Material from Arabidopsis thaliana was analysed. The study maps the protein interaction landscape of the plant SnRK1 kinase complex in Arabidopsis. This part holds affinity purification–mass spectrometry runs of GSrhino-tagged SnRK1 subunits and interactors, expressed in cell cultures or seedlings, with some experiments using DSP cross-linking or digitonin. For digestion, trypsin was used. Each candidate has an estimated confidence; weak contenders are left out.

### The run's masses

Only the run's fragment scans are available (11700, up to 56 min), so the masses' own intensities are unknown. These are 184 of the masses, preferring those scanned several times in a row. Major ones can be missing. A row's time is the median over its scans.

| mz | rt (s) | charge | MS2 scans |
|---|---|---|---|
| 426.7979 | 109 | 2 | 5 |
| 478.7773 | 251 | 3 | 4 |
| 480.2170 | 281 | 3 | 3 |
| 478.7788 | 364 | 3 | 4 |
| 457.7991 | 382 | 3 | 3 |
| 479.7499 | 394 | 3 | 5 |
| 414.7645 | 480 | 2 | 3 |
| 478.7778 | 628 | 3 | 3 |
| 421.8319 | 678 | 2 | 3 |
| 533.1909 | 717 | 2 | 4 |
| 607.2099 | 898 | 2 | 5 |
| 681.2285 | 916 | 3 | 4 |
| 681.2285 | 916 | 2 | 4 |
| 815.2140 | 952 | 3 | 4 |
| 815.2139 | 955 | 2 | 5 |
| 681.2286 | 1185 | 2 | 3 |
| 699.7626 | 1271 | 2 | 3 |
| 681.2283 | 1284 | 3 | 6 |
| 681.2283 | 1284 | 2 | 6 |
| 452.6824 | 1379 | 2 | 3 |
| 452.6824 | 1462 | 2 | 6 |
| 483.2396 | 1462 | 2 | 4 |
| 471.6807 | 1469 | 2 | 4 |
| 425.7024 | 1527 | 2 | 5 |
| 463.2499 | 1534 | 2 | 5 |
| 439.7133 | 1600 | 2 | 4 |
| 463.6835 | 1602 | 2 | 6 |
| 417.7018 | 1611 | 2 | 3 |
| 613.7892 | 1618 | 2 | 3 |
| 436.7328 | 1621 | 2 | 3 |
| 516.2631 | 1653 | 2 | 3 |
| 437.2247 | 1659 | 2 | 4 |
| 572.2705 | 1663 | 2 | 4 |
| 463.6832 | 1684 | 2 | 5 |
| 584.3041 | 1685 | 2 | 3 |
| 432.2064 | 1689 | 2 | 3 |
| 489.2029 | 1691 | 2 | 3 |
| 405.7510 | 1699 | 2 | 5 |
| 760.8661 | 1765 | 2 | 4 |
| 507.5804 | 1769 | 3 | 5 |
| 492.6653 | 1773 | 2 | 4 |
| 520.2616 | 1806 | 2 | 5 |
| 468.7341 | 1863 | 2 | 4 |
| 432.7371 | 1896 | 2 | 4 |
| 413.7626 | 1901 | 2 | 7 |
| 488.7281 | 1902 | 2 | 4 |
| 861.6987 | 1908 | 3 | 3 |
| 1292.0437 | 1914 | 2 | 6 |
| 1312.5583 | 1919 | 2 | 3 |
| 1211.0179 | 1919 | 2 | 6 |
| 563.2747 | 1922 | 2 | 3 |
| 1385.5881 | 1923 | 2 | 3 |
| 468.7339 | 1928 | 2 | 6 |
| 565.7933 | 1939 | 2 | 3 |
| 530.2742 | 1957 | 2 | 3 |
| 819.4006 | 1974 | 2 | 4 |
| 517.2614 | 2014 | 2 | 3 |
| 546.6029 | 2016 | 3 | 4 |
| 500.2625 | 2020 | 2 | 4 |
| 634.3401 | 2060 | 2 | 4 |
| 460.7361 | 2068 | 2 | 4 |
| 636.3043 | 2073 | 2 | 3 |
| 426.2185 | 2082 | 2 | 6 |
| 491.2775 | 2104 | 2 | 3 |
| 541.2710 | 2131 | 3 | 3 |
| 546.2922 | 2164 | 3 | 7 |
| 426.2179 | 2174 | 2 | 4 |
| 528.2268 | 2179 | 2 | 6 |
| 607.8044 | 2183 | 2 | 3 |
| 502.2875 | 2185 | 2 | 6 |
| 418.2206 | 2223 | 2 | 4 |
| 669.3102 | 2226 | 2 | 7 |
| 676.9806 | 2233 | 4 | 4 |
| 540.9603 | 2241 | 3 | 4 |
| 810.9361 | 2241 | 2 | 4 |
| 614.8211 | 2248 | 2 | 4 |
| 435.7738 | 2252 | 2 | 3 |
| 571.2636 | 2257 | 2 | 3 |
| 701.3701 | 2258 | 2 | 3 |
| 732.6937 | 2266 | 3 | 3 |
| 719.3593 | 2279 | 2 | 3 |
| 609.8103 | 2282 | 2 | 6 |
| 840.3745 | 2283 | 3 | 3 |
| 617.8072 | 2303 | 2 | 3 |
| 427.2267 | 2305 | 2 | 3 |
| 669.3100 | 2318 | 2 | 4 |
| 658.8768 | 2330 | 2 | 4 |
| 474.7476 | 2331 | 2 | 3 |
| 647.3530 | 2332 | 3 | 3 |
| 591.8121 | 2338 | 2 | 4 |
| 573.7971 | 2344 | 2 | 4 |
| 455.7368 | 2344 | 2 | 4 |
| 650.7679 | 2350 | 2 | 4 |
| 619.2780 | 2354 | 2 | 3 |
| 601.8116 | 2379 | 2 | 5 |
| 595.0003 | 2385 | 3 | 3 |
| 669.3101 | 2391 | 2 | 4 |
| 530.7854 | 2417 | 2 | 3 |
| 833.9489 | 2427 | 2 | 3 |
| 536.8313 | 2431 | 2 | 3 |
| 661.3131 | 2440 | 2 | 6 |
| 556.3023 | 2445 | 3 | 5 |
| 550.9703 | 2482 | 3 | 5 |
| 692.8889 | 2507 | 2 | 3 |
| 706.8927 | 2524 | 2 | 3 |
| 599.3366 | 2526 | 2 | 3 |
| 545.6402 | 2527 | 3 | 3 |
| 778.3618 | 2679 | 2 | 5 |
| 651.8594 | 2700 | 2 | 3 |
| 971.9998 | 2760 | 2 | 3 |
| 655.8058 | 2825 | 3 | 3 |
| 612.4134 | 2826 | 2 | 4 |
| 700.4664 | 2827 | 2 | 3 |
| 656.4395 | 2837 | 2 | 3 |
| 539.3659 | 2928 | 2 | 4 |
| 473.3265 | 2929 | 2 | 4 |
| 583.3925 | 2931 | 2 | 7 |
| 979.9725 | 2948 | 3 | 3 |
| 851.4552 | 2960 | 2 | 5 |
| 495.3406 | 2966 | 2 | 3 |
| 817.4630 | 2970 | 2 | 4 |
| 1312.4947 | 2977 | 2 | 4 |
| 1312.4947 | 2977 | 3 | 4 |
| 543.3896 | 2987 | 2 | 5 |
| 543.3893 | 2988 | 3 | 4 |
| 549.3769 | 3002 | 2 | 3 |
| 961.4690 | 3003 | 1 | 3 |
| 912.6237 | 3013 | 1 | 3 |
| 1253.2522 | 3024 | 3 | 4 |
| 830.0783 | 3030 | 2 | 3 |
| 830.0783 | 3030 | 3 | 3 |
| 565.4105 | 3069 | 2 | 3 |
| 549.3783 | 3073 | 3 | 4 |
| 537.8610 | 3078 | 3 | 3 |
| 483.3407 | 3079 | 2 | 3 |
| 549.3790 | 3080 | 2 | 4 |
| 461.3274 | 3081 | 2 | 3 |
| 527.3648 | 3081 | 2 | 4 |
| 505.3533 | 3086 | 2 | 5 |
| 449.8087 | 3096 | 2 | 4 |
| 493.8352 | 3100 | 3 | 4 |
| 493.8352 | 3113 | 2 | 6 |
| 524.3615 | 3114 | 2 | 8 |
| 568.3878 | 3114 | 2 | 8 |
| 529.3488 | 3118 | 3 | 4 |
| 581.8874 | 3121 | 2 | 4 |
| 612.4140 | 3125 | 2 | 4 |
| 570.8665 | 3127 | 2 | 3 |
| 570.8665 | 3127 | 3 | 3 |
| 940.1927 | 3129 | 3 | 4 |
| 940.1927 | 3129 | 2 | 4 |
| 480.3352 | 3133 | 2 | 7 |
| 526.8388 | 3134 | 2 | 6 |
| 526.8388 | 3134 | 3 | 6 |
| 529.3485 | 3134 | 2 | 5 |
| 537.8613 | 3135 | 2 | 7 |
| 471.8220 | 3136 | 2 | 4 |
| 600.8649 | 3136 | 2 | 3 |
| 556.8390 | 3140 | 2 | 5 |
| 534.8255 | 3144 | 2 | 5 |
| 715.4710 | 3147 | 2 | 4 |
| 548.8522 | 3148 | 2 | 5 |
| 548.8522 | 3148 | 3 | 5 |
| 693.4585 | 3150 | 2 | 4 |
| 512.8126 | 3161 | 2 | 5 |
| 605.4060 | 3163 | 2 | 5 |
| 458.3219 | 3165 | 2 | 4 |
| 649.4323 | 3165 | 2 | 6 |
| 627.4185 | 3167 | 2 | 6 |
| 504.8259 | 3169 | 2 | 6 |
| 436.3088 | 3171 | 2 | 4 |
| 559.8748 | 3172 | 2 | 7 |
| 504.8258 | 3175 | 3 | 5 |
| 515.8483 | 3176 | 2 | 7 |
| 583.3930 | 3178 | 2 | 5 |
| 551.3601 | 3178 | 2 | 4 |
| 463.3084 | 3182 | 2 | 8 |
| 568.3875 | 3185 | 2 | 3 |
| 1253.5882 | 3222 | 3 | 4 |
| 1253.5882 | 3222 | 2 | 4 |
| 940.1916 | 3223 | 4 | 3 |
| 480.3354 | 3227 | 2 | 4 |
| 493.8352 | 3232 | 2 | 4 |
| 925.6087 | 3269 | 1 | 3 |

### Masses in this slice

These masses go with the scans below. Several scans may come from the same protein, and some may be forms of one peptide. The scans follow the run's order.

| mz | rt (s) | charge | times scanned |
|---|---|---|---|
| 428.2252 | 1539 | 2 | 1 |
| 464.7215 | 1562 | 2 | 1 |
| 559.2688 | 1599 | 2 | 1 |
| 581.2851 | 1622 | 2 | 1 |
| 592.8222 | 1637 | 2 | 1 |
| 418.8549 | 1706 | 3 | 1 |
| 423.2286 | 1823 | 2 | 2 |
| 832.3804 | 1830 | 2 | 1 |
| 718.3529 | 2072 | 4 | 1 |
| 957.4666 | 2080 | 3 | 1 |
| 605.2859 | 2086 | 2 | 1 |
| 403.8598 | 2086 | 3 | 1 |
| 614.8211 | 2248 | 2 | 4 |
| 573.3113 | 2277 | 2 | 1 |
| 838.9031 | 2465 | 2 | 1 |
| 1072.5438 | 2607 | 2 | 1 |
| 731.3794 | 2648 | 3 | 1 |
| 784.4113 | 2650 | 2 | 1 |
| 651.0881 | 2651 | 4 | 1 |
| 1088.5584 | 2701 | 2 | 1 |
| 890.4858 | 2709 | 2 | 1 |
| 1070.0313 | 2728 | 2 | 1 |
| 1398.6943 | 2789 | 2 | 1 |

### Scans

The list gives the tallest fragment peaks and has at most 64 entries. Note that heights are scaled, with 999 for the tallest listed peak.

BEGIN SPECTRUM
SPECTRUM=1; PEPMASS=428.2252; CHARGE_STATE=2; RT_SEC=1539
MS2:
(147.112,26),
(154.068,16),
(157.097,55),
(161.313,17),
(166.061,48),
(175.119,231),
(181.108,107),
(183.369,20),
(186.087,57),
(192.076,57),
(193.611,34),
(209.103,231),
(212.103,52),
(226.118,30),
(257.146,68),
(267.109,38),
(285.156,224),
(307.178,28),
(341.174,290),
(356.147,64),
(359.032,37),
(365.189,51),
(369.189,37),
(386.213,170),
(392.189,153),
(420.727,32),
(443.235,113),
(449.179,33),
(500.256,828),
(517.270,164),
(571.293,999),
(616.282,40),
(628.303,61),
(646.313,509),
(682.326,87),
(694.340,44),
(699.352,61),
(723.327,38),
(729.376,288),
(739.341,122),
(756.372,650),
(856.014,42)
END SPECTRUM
Assignment: VGQAGGPNR [confident]
From: Chorismate synthase (CBE1, Q56YR0)
Fragment assignments: 157.097 [b2], 175.119 [y1], 186.087 [internal GQ], 212.103 [internal PN], 285.156 [b3], 369.189 [y3-17], 386.213 [y3], 443.235 [y4], 500.256 [y5], 571.293 [y6], 682.326 [y7-17], 699.352 [y7], 739.341 [y8-17], 756.372 [y8]

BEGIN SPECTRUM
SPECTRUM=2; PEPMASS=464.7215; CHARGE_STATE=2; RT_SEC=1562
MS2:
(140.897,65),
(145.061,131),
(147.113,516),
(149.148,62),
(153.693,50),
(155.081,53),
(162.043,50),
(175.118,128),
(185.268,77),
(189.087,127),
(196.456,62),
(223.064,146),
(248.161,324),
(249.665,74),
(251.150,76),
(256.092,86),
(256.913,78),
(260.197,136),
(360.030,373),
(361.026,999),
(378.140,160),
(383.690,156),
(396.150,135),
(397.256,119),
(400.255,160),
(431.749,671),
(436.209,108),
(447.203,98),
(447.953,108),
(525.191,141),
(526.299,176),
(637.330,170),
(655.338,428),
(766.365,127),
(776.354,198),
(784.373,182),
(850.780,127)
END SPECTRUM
Assignment: GSEEEHIK [confident]
From: Uncharacterized protein T6H20.50 (T6H20.50, Q9STG4)
Fragment assignments: 145.061 [b2], 147.113 [y1], 256.092 [b3-18], 260.197 [y2], 378.140 [internal EEH-18], 383.690 [y6-18^2+], 396.150 [internal EEH], 397.256 [y3], 436.209 [y7^2+], 525.191 [internal EEEH], 526.299 [y4], 637.330 [y5-18], 655.338 [y5], 766.365 [y6-18], 784.373 [y6]

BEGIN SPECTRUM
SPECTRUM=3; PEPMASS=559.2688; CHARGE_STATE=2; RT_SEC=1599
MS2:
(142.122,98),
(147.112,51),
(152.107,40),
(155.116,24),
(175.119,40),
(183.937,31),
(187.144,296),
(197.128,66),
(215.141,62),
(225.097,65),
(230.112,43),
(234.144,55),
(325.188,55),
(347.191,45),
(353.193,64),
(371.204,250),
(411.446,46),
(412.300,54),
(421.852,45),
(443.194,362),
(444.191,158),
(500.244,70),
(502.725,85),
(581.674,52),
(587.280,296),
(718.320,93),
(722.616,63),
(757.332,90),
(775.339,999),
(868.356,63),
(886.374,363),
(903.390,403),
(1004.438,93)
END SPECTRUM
Assignment: LTQGMSEHSK [confident]
From: hypothetical protein (AT9943_LOCUS2421, A0A7G2DTN6)
Fragment assignments: 147.112 [y1], 187.144 [a2], 197.128 [b2-18], 215.141 [b2], 225.097 [internal HS], 230.112 [internal TQ], 234.144 [y2], 325.188 [b3-18], 353.193 [y3-18], 371.204 [y3], 443.194 [y8-18^2+], 500.244 [y4], 502.725 [y9^2+], 587.280 [y5], 718.320 [y6], 757.332 [y7-18], 775.339 [y7], 886.374 [y8-17], 903.390 [y8], 1004.438 [y9]

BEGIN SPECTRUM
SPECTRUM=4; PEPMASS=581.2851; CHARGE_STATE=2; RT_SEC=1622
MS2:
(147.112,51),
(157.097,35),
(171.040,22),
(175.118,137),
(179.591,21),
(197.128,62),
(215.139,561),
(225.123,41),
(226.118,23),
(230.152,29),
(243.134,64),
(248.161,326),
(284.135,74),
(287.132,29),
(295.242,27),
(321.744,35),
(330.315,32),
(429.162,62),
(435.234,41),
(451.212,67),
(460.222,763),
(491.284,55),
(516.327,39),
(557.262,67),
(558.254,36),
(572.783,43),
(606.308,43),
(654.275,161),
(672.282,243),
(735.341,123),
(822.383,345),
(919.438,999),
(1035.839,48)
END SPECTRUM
Assignment: EIPSEDKDTK [confident]
From: Twinkle homolog protein, chloroplastic/mitochondrial (At1g30680, B5X582)
Fragment assignments: 147.112 [y1], 215.139 [a2], 225.123 [b2-18], 230.152 [y2-18], 243.134 [b2], 248.161 [y2], 429.162 [internal PSED], 451.212 [y8-18^2+], 460.222 [y8^2+], 491.284 [y4], 606.308 [y5], 672.282 [internal PSEDKD], 822.383 [y7], 919.438 [y8]

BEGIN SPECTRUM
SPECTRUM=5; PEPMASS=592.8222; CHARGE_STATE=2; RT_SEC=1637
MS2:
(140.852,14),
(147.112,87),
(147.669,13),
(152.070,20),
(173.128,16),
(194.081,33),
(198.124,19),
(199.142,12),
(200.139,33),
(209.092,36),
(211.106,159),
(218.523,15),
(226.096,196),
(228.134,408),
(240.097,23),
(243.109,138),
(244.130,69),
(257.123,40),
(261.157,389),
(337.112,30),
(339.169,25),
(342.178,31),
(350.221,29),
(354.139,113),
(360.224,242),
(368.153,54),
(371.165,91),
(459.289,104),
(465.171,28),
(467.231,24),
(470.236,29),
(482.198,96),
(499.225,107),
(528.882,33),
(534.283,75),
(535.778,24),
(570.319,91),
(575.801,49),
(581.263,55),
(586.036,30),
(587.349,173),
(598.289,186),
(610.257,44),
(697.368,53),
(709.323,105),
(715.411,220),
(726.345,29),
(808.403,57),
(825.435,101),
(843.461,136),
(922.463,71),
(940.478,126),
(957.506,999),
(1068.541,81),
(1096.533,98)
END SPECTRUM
Assignment: VQNQQQVVNK [confident]
From: hypothetical protein (AT9943_LOCUS2421, A0A7G2DTN6)
Fragment assignments: 147.112 [y1], 199.142 [internal VV], 200.139 [a2], 211.106 [b2-17], 228.134 [b2], 243.109 [internal QN], 244.130 [y2-17], 257.123 [internal QQ], 261.157 [y2], 342.178 [b3], 360.224 [y3], 371.165 [internal QNQ], 459.289 [y4], 470.236 [b4], 499.225 [internal QNQQ], 570.319 [y5-17], 581.263 [b5-17], 587.349 [y5], 598.289 [b5], 709.323 [b6-17], 715.411 [y6], 726.345 [b6], 808.403 [b7-17], 825.435 [b7], 843.461 [y7], 940.478 [y8-17], 957.506 [y8], 1068.541 [y9-17]

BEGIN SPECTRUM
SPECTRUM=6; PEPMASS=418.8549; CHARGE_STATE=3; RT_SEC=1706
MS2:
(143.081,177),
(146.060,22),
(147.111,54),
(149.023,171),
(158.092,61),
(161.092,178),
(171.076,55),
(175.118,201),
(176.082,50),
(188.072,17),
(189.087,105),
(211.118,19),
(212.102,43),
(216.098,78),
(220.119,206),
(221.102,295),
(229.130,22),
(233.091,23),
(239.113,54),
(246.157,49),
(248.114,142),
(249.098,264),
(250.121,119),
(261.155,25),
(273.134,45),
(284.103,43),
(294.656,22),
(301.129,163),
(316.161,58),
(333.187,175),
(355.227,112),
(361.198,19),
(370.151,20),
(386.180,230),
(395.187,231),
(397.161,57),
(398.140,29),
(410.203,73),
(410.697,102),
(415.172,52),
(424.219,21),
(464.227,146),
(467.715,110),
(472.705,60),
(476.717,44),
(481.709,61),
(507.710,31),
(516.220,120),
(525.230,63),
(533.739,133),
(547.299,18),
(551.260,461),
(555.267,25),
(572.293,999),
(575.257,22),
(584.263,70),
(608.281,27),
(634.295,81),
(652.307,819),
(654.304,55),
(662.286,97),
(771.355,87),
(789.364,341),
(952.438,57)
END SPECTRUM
Assignment: STNYHTSMSAR [confident]
From: SUPPRESSOR-OF-WHITE-APRICOT/SURP RNA-binding domain containing protein 1 (SWAP1, O49570)
Fragment assignments: 158.092 [y1-17], 161.092 [a2], 171.076 [b2-18], 175.118 [y1], 189.087 [b2], 211.118 [internal HT-28], 216.098 [internal TN], 221.102 [internal HT-18], 229.130 [y2-17], 239.113 [internal HT], 246.157 [y2], 273.134 [internal YH-28], 301.129 [internal YH], 316.161 [y3-17], 333.187 [y3], 386.180 [y7-18^2+], 395.187 [y7^2+], 415.172 [internal NYH], 464.227 [y4], 467.715 [y8-18^2+], 476.717 [y8^2+], 516.220 [internal TNYH], 525.230 [y9-17^2+], 533.739 [y9^2+], 551.260 [y5], 575.257 [y10-18^2+], 584.263 [y10^2+], 634.295 [y6-18], 652.307 [y6], 771.355 [y7-18], 789.364 [y7], 952.438 [y8]

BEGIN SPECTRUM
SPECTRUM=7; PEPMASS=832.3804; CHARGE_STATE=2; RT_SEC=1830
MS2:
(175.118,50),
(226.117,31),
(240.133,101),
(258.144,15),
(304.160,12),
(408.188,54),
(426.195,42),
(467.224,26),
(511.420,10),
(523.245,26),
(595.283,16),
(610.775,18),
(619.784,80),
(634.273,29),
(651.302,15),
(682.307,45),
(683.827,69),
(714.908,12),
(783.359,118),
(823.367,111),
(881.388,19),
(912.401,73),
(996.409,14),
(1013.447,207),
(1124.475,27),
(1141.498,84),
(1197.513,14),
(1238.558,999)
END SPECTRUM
Assignment: [Gln->pyro-Glu]-QGEKPQTETSQYER [confident]
From: Chorismate synthase (CBE1, Q56YR0)
Fragment assignments: 175.118 [y1], 226.117 [internal PQ], 240.133 [internal EK-18], 258.144 [internal EK], 304.160 [y2], 408.188 [b4-18], 426.195 [b4], 467.224 [y3], 523.245 [b5], 595.283 [y4], 610.775 [y10-18^2+], 619.784 [y10^2+], 634.273 [b6-17], 651.302 [b6], 682.307 [y5], 683.827 [y11^2+], 783.359 [y6], 823.367 [prec-18^2+], 881.388 [b8], 912.401 [y7], 996.409 [y8-17], 1013.447 [y8], 1124.475 [y9-17], 1141.498 [y9], 1197.513 [b11], 1238.558 [y10]

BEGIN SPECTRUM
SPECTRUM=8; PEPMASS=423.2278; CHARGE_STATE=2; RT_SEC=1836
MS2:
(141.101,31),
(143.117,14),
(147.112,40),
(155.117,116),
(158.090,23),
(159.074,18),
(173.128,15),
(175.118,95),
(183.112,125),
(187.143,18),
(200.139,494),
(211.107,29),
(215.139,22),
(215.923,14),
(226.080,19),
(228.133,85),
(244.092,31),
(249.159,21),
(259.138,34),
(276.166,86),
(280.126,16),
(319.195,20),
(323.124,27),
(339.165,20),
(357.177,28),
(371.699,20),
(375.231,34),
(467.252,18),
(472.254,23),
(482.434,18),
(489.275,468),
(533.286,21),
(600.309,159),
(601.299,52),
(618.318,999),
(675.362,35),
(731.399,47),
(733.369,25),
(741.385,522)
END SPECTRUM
Assignment: NLENVTR [confident]
From: W2 domain-containing protein (C24_LOCUS5413, A0A5S9WSD8)
Fragment assignments: 158.090 [y1-17], 175.118 [y1], 200.139 [a2], 211.107 [b2-17], 226.080 [internal EN-18], 228.133 [b2], 244.092 [internal EN], 259.138 [y2-17], 276.166 [y2], 339.165 [b3-18], 357.177 [b3], 375.231 [y3], 472.254 [y4-17], 489.275 [y4], 600.309 [y5-18], 618.318 [y5], 731.399 [y6]

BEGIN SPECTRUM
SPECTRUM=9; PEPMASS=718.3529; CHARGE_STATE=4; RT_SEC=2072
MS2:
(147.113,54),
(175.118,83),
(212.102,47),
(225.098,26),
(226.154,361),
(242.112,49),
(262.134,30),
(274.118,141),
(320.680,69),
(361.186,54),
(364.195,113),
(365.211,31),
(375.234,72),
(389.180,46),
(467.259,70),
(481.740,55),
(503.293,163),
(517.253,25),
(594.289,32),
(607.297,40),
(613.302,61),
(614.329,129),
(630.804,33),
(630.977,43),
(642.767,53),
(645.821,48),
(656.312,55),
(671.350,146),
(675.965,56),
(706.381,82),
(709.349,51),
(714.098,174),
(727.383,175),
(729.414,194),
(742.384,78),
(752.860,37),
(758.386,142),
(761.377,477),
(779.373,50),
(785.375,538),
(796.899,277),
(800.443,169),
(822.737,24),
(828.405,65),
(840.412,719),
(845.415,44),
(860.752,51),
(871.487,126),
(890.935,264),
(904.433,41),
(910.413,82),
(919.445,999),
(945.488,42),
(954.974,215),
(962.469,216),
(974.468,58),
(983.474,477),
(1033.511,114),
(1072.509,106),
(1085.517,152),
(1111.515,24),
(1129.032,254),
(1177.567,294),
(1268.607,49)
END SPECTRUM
Assignment: GSFPKPSGFGAGTSAPRPQSNDSHQLSR [confident]
From: Chorismate synthase (CBE1, Q56YR0)
Fragment assignments: 175.118 [y1], 225.098 [internal SH], 226.154 [internal PK], 242.112 [internal PSG], 274.118 [b3-18], 320.680 [y5^2+], 361.186 [a4], 364.195 [y6^2+], 375.234 [y3], 389.180 [b4], 467.259 [internal PKPSG], 481.740 [b10^2+], 503.293 [y4], 517.253 [b11^2+], 594.289 [y16^3+], 613.302 [y17^3+], 614.329 [b6], 630.804 [b14-18^2+], 714.098 [prec-17^4+], 727.383 [y6], 752.860 [y13-17^2+], 758.386 [b8], 761.377 [y13^2+], 785.375 [y23^3+], 796.899 [y14^2+], 840.412 [y15^2+], 890.935 [y16^2+], 919.445 [y17^2+], 954.974 [y18^2+], 962.469 [b10], 974.468 [y19-18^2+], 983.474 [y19^2+], 1033.511 [b11], 1072.509 [b22^2+], 1085.517 [y21^2+], 1129.032 [y22^2+], 1177.567 [y23^2+], 1268.607 [y11]

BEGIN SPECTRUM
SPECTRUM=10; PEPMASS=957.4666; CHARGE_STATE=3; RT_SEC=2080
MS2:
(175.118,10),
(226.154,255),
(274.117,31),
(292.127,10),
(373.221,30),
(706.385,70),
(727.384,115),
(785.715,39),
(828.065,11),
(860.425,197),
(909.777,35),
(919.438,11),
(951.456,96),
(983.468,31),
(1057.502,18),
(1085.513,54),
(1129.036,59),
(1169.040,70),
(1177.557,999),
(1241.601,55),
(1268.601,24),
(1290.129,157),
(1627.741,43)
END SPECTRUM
The same neutral mass as scan 9, at another charge and at about the same time. The peaks in common include that scan's y1, y6, y11, y17^2+, y19^2+, y21^2+, y22^2+ and y23^2+.
Assignment: GSFPKPSGFGAGTSAPRPQSNDSHQLSR [fairly confident]
From: Chorismate synthase (CBE1, Q56YR0)
Fragment assignments: 175.118 [y1], 226.154 [internal PK], 274.117 [b3-18], 292.127 [b3], 373.221 [internal FPK], 727.384 [y6], 860.425 [y25^3+], 919.438 [y17^2+], 951.456 [prec-18^3+], 983.468 [y19^2+], 1085.513 [y21^2+], 1129.036 [y22^2+], 1169.040 [y23-17^2+], 1177.557 [y23^2+], 1241.601 [y24^2+], 1268.601 [y11], 1290.129 [y25^2+]

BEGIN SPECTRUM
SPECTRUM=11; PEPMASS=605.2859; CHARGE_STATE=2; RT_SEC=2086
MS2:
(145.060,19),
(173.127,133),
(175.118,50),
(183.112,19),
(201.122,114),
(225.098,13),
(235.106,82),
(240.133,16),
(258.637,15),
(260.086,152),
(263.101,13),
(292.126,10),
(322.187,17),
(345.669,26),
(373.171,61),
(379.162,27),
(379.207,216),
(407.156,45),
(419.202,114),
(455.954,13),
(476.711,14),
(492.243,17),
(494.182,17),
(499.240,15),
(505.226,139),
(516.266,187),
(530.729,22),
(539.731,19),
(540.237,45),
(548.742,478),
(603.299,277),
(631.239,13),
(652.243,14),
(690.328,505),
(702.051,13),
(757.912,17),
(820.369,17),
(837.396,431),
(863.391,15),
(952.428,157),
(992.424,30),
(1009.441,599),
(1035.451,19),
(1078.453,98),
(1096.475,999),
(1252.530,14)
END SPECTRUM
Assignment: ISGDFSSHGFR [confident]
From: Chorismate synthase (CBE1, Q56YR0)
Fragment assignments: 145.060 [internal SG], 173.127 [a2], 175.118 [y1], 183.112 [b2-18], 201.122 [b2], 225.098 [internal SH], 235.106 [internal FS], 240.133 [b3-18], 260.086 [internal SGD], 263.101 [internal DF], 322.187 [y2], 345.669 [y6^2+], 373.171 [b4], 379.207 [y3], 407.156 [internal SGDF], 419.202 [y7^2+], 476.711 [y8^2+], 499.240 [y4-17], 505.226 [y9^2+], 516.266 [y4], 539.731 [y10-18^2+], 548.742 [y10^2+], 603.299 [y5], 690.328 [y6], 820.369 [y7-17], 837.396 [y7], 952.428 [y8], 992.424 [y9-17], 1009.441 [y9], 1035.451 [b10], 1096.475 [y10]

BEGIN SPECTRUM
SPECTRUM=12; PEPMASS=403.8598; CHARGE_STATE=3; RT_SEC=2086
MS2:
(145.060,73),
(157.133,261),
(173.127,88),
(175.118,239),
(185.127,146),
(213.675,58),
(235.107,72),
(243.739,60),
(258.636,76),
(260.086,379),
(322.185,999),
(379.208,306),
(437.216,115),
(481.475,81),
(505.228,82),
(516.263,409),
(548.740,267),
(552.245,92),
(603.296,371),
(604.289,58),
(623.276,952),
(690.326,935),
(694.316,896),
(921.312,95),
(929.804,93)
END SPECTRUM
The same neutral mass as scan 11, in a different charge state and at about the same time. Recurring here: that scan's y1, y2, y3, y4, y5, y6, y9^2+ and y10^2+.
Assignment: ISGDFSSHGFR [confident]
From: Chorismate synthase (CBE1, Q56YR0)
Fragment assignments: 145.060 [internal SG], 173.127 [a2], 175.118 [y1], 235.107 [internal FS], 258.636 [y4^2+], 260.086 [internal SGD], 322.185 [y2], 379.208 [y3], 505.228 [y9^2+], 516.263 [y4], 548.740 [y10^2+], 603.296 [y5], 690.326 [y6]

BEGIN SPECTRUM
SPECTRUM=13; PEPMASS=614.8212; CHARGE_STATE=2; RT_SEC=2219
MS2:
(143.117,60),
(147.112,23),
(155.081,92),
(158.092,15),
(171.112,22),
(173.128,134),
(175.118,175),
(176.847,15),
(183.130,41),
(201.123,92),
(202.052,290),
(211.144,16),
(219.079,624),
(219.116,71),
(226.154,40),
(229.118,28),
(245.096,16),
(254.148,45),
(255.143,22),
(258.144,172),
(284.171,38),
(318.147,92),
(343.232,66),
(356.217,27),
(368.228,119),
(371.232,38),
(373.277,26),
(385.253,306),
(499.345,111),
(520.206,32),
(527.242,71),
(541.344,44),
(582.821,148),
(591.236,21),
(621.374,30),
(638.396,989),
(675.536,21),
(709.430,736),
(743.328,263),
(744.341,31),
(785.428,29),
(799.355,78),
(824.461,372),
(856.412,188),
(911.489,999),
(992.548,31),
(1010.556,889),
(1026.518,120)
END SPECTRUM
Assignment: AM[Oxidation]VSDAPGVPLR [confident]
From: Chorismate synthase (CBE1, Q56YR0)
Fragment assignments: 155.081 [b2-64], 158.092 [y1-17], 175.118 [y1], 211.144 [internal PL], 219.079 [b2], 254.148 [b3-64], 318.147 [b3], 368.228 [y3-17], 385.253 [y3], 520.206 [b5], 527.242 [b6-64], 541.344 [y5], 582.821 [prec-64^2+], 591.236 [b6], 621.374 [y6-17], 638.396 [y6], 709.430 [y7], 824.461 [y8], 911.489 [y9], 992.548 [y10-18], 1010.556 [y10]

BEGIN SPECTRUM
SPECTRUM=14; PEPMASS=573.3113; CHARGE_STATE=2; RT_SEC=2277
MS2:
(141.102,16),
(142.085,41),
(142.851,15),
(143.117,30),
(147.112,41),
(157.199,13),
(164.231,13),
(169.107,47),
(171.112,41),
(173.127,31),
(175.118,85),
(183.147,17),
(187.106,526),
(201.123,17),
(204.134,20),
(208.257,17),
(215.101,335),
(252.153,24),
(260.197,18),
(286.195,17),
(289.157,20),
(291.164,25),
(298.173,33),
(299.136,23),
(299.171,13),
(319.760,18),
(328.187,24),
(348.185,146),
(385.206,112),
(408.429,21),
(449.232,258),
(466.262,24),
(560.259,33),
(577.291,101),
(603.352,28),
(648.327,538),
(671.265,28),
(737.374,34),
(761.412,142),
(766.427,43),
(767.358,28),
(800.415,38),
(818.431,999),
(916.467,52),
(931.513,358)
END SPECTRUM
Assignment: DVIGLAQTGSGK [fairly confident]
From: DEAD-box ATP-dependent RNA helicase 10 (RH10, Q8GY84) (or a close relative)
Fragment assignments: 143.117 [internal IG-28], 147.112 [y1], 171.112 [internal IG], 187.106 [a2], 204.134 [y2], 215.101 [b2], 291.164 [y3], 328.187 [b3], 348.185 [y4], 385.206 [b4], 449.232 [y5], 466.262 [y10^2+], 560.259 [y6-17], 577.291 [y6], 648.327 [y7], 761.412 [y8], 800.415 [y9-18], 818.431 [y9], 931.513 [y10]

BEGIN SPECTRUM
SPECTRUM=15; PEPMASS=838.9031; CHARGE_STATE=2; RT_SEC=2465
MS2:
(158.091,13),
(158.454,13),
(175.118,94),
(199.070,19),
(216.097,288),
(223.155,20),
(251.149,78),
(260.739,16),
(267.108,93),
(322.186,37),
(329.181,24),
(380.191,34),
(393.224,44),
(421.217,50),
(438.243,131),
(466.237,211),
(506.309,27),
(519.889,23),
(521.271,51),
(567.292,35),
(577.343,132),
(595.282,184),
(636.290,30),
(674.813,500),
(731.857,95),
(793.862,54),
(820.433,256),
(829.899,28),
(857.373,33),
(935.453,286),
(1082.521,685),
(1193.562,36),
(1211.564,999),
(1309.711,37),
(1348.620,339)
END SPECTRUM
Assignment: TNLHEFDNEALAFR [confident]
From: SUPPRESSOR-OF-WHITE-APRICOT/SURP RNA-binding domain containing protein 1 (SWAP1, O49570)
Fragment assignments: 158.091 [y1-17], 175.118 [y1], 199.070 [b2-17], 216.097 [b2], 223.155 [internal LH-28], 251.149 [internal LH], 267.108 [internal HE], 322.186 [y2], 329.181 [b3], 380.191 [internal LHE], 393.224 [y3], 438.243 [a4], 466.237 [b4], 506.309 [y4], 577.343 [y5], 595.282 [b5], 674.813 [y11^2+], 820.433 [y7], 829.899 [prec-18^2+], 857.373 [b7], 935.453 [y8], 1082.521 [y9], 1193.562 [y10-18], 1211.564 [y10], 1348.620 [y11]

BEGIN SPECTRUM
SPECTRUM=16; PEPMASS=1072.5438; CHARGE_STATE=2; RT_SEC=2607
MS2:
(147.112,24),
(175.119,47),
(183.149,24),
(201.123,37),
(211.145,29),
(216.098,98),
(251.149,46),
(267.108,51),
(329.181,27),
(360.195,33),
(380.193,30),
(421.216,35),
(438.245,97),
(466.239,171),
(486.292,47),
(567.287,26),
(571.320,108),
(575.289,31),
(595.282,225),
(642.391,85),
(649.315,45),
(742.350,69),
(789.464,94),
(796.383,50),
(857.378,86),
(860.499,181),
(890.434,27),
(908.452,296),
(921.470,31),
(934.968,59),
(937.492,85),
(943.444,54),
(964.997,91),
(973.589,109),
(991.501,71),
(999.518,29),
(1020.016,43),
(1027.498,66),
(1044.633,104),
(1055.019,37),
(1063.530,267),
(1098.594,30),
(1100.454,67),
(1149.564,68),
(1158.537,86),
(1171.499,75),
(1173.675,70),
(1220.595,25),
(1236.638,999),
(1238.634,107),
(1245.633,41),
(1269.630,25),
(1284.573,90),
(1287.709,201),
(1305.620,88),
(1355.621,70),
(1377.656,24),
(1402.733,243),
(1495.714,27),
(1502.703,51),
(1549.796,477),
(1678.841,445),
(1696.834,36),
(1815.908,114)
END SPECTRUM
Against scan 15, this peptide measures about 467.28 Da heavier. Shared peaks include scan 15's b2, b3, b4, b5 and b7. Moved by the same mass: that scan's y1 to 642.391 (y6 here), y2 to 789.464 (y7 here), y3 to 860.499 (y8 here), y4 to 973.589 (y9 here), y7 to 1287.709 (y12 here).
Assignment: TNLHEFDNEALAFRPILGS [confident]
From: SUPPRESSOR-OF-WHITE-APRICOT/SURP RNA-binding domain containing protein 1 (SWAP1, O49570)
Fragment assignments: 183.149 [internal PI-28], 211.145 [internal PI], 216.098 [b2], 251.149 [internal LH], 267.108 [internal HE], 329.181 [b3], 380.193 [internal LHE], 438.245 [a4], 466.239 [b4], 486.292 [y5], 567.287 [a5], 595.282 [b5], 642.391 [y6], 742.350 [b6], 789.464 [y7], 857.378 [b7], 860.499 [y8], 908.452 [y16^2+], 934.968 [b16^2+], 964.997 [y17^2+], 973.589 [y9], 991.501 [b17^2+], 1020.016 [b18^2+], 1063.530 [prec-18^2+], 1100.454 [b9], 1171.499 [b10], 1173.675 [y11], 1284.573 [b11], 1287.709 [y12], 1355.621 [b12], 1402.733 [y13], 1502.703 [b13], 1549.796 [y14], 1678.841 [y15], 1815.908 [y16]

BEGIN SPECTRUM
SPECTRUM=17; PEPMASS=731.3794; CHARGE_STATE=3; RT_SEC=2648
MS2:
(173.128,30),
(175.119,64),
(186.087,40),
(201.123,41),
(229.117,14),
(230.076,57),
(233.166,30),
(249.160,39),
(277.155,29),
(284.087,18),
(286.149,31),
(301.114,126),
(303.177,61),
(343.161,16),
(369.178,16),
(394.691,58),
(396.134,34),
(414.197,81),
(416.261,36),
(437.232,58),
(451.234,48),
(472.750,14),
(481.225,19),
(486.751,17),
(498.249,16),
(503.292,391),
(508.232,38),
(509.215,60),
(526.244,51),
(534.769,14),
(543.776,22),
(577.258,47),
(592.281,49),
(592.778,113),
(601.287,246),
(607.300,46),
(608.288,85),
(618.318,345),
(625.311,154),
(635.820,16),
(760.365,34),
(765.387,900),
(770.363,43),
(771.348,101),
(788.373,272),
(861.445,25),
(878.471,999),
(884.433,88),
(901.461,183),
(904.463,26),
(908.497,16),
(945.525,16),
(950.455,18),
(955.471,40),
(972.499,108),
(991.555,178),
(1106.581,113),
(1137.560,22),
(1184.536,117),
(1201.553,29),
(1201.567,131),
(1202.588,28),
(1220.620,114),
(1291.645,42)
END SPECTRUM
Assignment: QM[Oxidation]HIVYLANDILFDSLQR [confident]
From: SUPPRESSOR-OF-WHITE-APRICOT/SURP RNA-binding domain containing protein 1 (SWAP1, O49570)
Fragment assignments: 173.128 [internal SL-28], 175.119 [y1], 186.087 [internal AN], 201.123 [internal SL], 229.117 [internal DI], 230.076 [internal ND], 249.160 [internal YL-28], 277.155 [internal YL], 286.149 [y2-17], 301.114 [internal AND], 303.177 [y2], 343.161 [internal NDI], 394.691 [b6^2+], 396.134 [b3-17], 414.197 [internal LAND], 416.261 [y3], 451.234 [b7^2+], 486.751 [b8^2+], 498.249 [a4], 503.292 [y4], 508.232 [b4-18], 509.215 [b4-17], 526.244 [b4], 534.769 [b9-18^2+], 543.776 [b9^2+], 592.281 [b10-18^2+], 592.778 [b10-17^2+], 601.287 [b10^2+], 607.300 [b5-18], 608.288 [b5-17], 618.318 [y5], 625.311 [b5], 765.387 [y6], 770.363 [b6-18], 771.348 [b6-17], 788.373 [b6], 861.445 [y7-17], 878.471 [y7], 884.433 [b7-17], 901.461 [b7], 908.497 [b8-64], 955.471 [b8-17], 972.499 [b8], 991.555 [y8], 1106.581 [y9], 1137.560 [b10-64], 1184.536 [b10-17], 1201.567 [b10], 1220.620 [y10]

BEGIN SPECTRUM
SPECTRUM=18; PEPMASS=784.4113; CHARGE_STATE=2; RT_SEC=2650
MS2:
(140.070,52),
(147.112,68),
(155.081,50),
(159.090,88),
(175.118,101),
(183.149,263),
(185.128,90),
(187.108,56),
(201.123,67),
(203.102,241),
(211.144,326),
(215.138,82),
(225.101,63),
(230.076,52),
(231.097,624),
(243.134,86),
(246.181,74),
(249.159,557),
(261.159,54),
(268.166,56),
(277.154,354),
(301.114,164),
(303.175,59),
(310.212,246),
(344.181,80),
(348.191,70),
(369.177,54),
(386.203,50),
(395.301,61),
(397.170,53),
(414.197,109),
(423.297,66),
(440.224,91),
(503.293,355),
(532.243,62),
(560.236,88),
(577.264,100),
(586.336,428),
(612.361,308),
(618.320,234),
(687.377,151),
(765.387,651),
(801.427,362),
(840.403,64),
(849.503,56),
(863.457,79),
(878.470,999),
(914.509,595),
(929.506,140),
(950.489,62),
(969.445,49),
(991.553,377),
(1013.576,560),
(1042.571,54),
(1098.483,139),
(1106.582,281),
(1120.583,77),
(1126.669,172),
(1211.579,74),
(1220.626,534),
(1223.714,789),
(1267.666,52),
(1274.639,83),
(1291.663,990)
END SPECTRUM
Against scan 17, the neutral mass is about 624.31 Da lighter. Shared peaks include that scan's y2, y4, y5, y6, y7, y8, y9 and y10. Shifted by that mass: that scan's b7 to 277.154 (b2 here), b8 to 348.191 (b3 here), b10 to 577.264 (b5 here).
Assignment: YLANDILFDSLQR [confident]
From: SUPPRESSOR-OF-WHITE-APRICOT/SURP RNA-binding domain containing protein 1 (SWAP1, O49570)
Fragment assignments: 175.118 [y1], 185.128 [internal LA], 201.123 [internal SL], 230.076 [internal ND], 249.159 [a2], 261.159 [internal LF], 277.154 [b2], 301.114 [internal AND], 303.175 [y2], 348.191 [b3], 414.197 [internal LAND], 503.293 [y4], 560.236 [b5-17], 577.264 [b5], 618.320 [y5], 765.387 [y6], 878.470 [y7], 950.489 [b8], 991.553 [y8], 1106.582 [y9], 1220.626 [y10], 1274.639 [y11-17], 1291.663 [y11]

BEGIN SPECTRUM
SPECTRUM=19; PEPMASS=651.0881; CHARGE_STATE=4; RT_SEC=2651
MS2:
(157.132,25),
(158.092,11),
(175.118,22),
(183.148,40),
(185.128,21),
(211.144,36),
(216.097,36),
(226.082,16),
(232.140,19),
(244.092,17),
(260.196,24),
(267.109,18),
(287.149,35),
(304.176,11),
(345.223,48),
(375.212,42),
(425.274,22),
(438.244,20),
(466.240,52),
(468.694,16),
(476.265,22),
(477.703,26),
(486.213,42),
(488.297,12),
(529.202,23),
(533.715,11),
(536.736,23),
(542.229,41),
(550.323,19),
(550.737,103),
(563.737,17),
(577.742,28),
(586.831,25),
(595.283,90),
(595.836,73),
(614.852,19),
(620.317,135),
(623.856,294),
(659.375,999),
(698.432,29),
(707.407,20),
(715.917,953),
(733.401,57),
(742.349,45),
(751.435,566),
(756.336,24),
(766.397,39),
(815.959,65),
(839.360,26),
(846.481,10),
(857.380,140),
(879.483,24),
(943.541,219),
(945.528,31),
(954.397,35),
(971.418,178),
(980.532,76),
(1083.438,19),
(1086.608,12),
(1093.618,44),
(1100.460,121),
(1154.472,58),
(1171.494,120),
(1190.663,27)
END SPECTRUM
Compared with scan 16, the neutral mass is about 457.25 Da heavier. Recurring here: that scan's b2, b4, b5, b6, b7, b9 and b10. Shifted by that mass: scan 16's y5 to 943.541 (y9 here).
Assignment: TNLHEFDNEALAFRPILGSMLGR [confident]
From: SUPPRESSOR-OF-WHITE-APRICOT/SURP RNA-binding domain containing protein 1 (SWAP1, O49570)
Fragment assignments: 157.132 [internal AL-28], 158.092 [y1-17], 175.118 [y1], 183.148 [internal PI-28], 185.128 [internal AL], 211.144 [internal PI], 216.097 [b2], 226.082 [internal NE-18], 232.140 [y2], 244.092 [internal NE], 267.109 [internal HE], 304.176 [internal FR], 345.223 [y3], 375.212 [internal AFR], 438.244 [a4], 466.240 [b4], 476.265 [y4], 477.703 [b8-17^2+], 486.213 [b8^2+], 488.297 [internal LAFR], 529.202 [internal HEFD], 550.323 [y10^2+], 550.737 [b9^2+], 577.742 [b10-17^2+], 595.283 [b5], 614.852 [y11-18^2+], 620.317 [y6], 623.856 [y11^2+], 659.375 [y12^2+], 707.407 [y13-17^2+], 715.917 [y13^2+], 733.401 [y7], 742.349 [b6], 751.435 [y14^2+], 815.959 [y15^2+], 839.360 [b7-18], 846.481 [y8], 857.380 [b7], 943.541 [y9], 954.397 [b8-17], 971.418 [b8], 1083.438 [b9-17], 1100.460 [b9], 1154.472 [b10-17], 1171.494 [b10]

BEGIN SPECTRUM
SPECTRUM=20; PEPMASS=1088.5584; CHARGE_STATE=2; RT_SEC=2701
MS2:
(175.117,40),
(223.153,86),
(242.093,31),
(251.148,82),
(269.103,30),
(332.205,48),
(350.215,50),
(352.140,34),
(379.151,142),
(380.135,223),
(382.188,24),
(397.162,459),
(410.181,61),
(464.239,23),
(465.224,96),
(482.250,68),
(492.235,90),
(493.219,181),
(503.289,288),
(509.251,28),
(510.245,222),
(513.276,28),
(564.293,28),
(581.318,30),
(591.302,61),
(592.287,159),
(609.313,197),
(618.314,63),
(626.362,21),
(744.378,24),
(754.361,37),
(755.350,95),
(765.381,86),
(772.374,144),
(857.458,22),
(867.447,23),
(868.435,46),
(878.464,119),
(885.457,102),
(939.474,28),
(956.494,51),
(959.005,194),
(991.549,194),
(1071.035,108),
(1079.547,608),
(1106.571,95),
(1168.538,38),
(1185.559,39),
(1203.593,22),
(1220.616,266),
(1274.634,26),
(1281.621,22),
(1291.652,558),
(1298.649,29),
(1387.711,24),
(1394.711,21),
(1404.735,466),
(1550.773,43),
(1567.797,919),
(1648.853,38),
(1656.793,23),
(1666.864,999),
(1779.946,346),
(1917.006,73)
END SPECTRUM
Relative to scan 17, this peptide measures about 16.01 Da lighter. Shared peaks include scan 17's y1, y4, y5, y6, y7, y8, y9 and y10. Moved by the same mass: scan 17's b6 to 772.374, b7 to 885.457, b8 to 956.494, b10 to 1185.559.
Assignment: QMHIVYLANDILFDSLQR [fairly confident]
From: SUPPRESSOR-OF-WHITE-APRICOT/SURP RNA-binding domain containing protein 1 (SWAP1, O49570)
Fragment assignments: 175.117 [y1], 223.153 [internal HI-28], 242.093 [b2-18], 251.148 [internal HI], 269.103 [internal MH], 350.215 [internal HIV], 379.151 [b3-18], 380.135 [b3-17], 382.188 [internal MHI], 397.162 [b3], 482.250 [a4], 492.235 [b4-18], 493.219 [b4-17], 503.289 [y4], 510.245 [b4], 513.276 [internal HIVY], 581.318 [a5], 591.302 [b5-18], 592.287 [b5-17], 609.313 [b5], 618.314 [y5], 744.378 [a6], 754.361 [b6-18], 755.350 [b6-17], 765.381 [y6], 772.374 [b6], 857.458 [a7], 867.447 [b7-18], 868.435 [b7-17], 878.464 [y7], 885.457 [b7], 939.474 [b8-17], 956.494 [b8], 959.005 [y16^2+], 991.549 [y8], 1079.547 [prec-18^2+], 1106.571 [y9], 1168.538 [b10-17], 1185.559 [b10], 1203.593 [y10-17], 1220.616 [y10], 1274.634 [y11-17], 1281.621 [b11-17], 1291.652 [y11], 1298.649 [b11], 1387.711 [y12-17], 1394.711 [b12-17], 1404.735 [y12], 1550.773 [y13-17], 1567.797 [y13], 1648.853 [y14-18], 1656.793 [b14-17], 1666.864 [y14], 1779.946 [y15], 1917.006 [y16]

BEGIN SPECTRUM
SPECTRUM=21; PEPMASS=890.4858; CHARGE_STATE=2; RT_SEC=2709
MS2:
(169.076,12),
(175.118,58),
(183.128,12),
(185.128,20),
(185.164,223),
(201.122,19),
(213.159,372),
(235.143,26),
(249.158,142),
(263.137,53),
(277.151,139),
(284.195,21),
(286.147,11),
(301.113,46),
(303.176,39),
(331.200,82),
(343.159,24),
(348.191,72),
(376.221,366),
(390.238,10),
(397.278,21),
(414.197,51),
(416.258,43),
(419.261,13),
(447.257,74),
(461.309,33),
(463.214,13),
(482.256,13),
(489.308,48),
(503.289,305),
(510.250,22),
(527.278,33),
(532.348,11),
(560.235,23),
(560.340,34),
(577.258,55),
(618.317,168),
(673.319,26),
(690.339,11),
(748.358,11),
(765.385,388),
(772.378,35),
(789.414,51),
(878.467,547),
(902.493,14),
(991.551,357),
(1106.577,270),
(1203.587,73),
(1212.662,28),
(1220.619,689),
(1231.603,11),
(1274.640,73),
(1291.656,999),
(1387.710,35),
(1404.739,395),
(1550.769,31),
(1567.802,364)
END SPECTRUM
Against scan 18, the neutral mass is about 212.15 Da heavier. Recurring here: that scan's y4, y5, y6, y7, y8, y9, y10 and y11. Moved by the same mass: scan 18's b2 to 489.308 (b4 here), b3 to 560.340 (b5 here), b5 to 789.414 (b7 here).
Assignment: IVYLANDILFDSLQR [confident]
From: SUPPRESSOR-OF-WHITE-APRICOT/SURP RNA-binding domain containing protein 1 (SWAP1, O49570)
Fragment assignments: 175.118 [y1], 185.128 [internal LA], 185.164 [a2], 201.122 [internal SL], 213.159 [b2], 235.143 [internal VY-28], 249.158 [internal YL-28], 263.137 [internal VY], 277.151 [internal YL], 286.147 [y2-17], 301.113 [internal AND], 303.176 [y2], 343.159 [internal NDI], 348.191 [internal YLA], 376.221 [b3], 414.197 [internal LAND], 416.258 [y3], 447.257 [internal VYLA], 461.309 [a4], 463.214 [internal LFDS], 489.308 [b4], 503.289 [y4], 532.348 [a5], 560.340 [b5], 618.317 [y5], 748.358 [y6-17], 765.385 [y6], 772.378 [b7-17], 789.414 [b7], 878.467 [y7], 902.493 [b8], 991.551 [y8], 1106.577 [y9], 1203.587 [y10-17], 1220.619 [y10], 1274.640 [y11-17], 1291.656 [y11], 1387.710 [y12-17], 1404.739 [y12], 1550.769 [y13-17], 1567.802 [y13]

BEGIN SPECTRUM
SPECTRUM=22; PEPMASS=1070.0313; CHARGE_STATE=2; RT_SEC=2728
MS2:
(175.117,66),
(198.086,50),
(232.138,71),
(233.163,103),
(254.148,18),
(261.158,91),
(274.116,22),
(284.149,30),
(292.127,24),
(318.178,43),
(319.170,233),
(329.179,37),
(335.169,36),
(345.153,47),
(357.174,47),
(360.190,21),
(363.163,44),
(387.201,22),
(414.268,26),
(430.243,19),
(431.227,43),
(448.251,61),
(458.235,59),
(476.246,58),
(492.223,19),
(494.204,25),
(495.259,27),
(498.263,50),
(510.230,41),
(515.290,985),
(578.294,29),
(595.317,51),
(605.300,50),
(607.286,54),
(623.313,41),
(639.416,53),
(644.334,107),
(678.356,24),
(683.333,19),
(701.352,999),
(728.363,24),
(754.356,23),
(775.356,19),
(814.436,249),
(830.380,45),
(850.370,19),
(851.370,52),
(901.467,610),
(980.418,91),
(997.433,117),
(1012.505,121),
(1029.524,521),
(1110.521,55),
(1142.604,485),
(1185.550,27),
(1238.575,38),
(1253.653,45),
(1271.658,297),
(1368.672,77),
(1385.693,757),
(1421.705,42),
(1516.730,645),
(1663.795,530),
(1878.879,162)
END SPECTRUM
Assignment: LFGSAFMNELQSIGEPVSGR [confident]
From: Chorismate synthase (CBE1, Q56YR0)
Fragment assignments: 175.117 [y1], 232.138 [y2], 233.163 [a2], 261.158 [b2], 274.116 [internal FGS-18], 292.127 [internal FGS], 318.178 [b3], 319.170 [y3], 329.179 [internal LQS], 357.174 [internal NEL], 363.163 [internal FGSA], 387.201 [b4-18], 448.251 [a5], 458.235 [b5-18], 476.246 [b5], 498.263 [y5-17], 515.290 [y5], 595.317 [a6], 605.300 [b6-18], 623.313 [b6], 644.334 [y6], 701.352 [y7], 754.356 [b7], 814.436 [y8], 851.370 [b8-17], 901.467 [y9], 980.418 [b9-17], 997.433 [b9], 1012.505 [y10-17], 1029.524 [y10], 1110.521 [b10], 1142.604 [y11], 1238.575 [b11], 1271.658 [y12], 1368.672 [y13-17], 1385.693 [y13], 1516.730 [y14], 1663.795 [y15], 1878.879 [y18]

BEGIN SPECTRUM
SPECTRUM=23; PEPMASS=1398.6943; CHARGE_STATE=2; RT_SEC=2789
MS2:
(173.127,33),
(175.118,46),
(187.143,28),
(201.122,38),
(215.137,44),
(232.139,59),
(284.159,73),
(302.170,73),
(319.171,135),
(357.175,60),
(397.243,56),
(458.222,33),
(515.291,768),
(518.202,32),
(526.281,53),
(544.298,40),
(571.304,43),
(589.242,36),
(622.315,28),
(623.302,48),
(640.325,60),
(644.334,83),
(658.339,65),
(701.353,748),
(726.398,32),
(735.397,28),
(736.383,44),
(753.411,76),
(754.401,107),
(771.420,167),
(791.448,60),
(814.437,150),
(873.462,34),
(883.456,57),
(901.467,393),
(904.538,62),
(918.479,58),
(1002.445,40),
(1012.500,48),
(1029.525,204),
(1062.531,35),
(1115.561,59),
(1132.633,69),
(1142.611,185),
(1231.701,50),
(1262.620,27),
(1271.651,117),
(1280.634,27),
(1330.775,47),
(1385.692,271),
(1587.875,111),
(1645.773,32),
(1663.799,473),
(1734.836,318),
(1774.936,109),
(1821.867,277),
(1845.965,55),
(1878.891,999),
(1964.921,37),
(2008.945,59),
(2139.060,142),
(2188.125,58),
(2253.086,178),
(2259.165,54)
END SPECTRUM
Against scan 22, this peptide measures about 657.33 Da heavier. Shared peaks include that scan's y8, y9, y10, y11, y12, y13, y15 and y18. Moved by the same mass: scan 22's b2 to 918.479 (b8 here), b6 to 1280.634 (b12 here).
Assignment: SLTLENLFGSAFMNELQSIGEPVSGR [confident]
From: Chorismate synthase (CBE1, Q56YR0)
Fragment assignments: 173.127 [a2], 175.118 [y1], 187.143 [internal LT-28], 201.122 [b2], 215.137 [internal LT], 232.139 [y2], 284.159 [b3-18], 302.170 [b3], 319.171 [y3], 357.175 [internal LEN], 397.243 [b4-18], 458.222 [internal TLEN], 515.291 [y5], 526.281 [b5-18], 544.298 [b5], 640.325 [b6-18], 644.334 [y6], 658.339 [b6], 701.353 [y7], 753.411 [b7-18], 771.420 [b7], 814.437 [y8], 883.456 [y9-18], 901.467 [y9], 918.479 [b8], 1012.500 [y10-17], 1029.525 [y10], 1062.531 [b10], 1115.561 [b11-18], 1142.611 [y11], 1271.651 [y12], 1280.634 [b12], 1385.692 [y13], 1663.799 [y15], 1734.836 [y16], 1821.867 [y17], 1878.891 [y18], 1964.921 [b18-18], 2008.945 [y19-17], 2253.086 [y21]

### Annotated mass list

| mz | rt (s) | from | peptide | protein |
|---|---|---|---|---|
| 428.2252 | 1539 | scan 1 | VGQAGGPNR | CBE1 |
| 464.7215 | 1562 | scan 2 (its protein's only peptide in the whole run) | GSEEEHIK | T6H20.50 (rests on one peptide) |
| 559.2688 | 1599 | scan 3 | LTQGMSEHSK | hypothetical protein (A0A7G2DTN6) |
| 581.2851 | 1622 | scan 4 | EIPSEDKDTK | At1g30680 |
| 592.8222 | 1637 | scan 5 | VQNQQQVVNK | hypothetical protein (A0A7G2DTN6) |
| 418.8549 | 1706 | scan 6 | STNYHTSMSAR | SWAP1 |
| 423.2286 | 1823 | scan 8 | NLENVTR | W2 domain-containing protein (A0A5S9WSD8) |
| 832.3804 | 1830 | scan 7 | [Gln->pyro-Glu]-QGEKPQTETSQYER | CBE1 |
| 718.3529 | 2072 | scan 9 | GSFPKPSGFGAGTSAPRPQSNDSHQLSR | CBE1 |
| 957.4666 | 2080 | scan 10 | GSFPKPSGFGAGTSAPRPQSNDSHQLSR | CBE1 |
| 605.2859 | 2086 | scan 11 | ISGDFSSHGFR | CBE1 |
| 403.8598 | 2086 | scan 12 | ISGDFSSHGFR | CBE1 |
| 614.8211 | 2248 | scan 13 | AM[Oxidation]VSDAPGVPLR | CBE1 |
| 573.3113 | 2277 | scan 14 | DVIGLAQTGSGK | RH10 (or a close relative) |
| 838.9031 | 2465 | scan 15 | TNLHEFDNEALAFR | SWAP1 |
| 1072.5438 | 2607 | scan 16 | TNLHEFDNEALAFRPILGS | SWAP1 |
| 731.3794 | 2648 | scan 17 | QM[Oxidation]HIVYLANDILFDSLQR | SWAP1 |
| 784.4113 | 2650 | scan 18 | YLANDILFDSLQR | SWAP1 |
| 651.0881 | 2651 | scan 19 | TNLHEFDNEALAFRPILGSMLGR | SWAP1 |
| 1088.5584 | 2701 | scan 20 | QMHIVYLANDILFDSLQR | SWAP1 |
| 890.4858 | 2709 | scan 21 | IVYLANDILFDSLQR | SWAP1 |
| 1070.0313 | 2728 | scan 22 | LFGSAFMNELQSIGEPVSGR | CBE1 |
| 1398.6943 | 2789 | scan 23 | SLTLENLFGSAFMNELQSIGEPVSGR | CBE1 |

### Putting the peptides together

- Scans 1, 7, 9, 10, 11, 12, 13, 22 and 23: 7 peptides of Chorismate synthase (CBE1, Q56YR0). These scans cover residues 72-82, 154-181, 318-331, 664-701 and 968-976 of its 991 residues.
- Scans 3 and 5: 2 peptides of hypothetical protein (AT9943_LOCUS2421, A0A7G2DTN6). These scans cover residues 407-416 and 506-515 of its 576 residues.
- Scans 6, 15, 16, 17, 18, 19, 20 and 21: 7 peptides of SUPPRESSOR-OF-WHITE-APRICOT/SURP RNA-binding domain containing protein 1 (SWAP1, O49570). These scans cover residues 323-340, 342-364 and 636-646 of its 650 residues.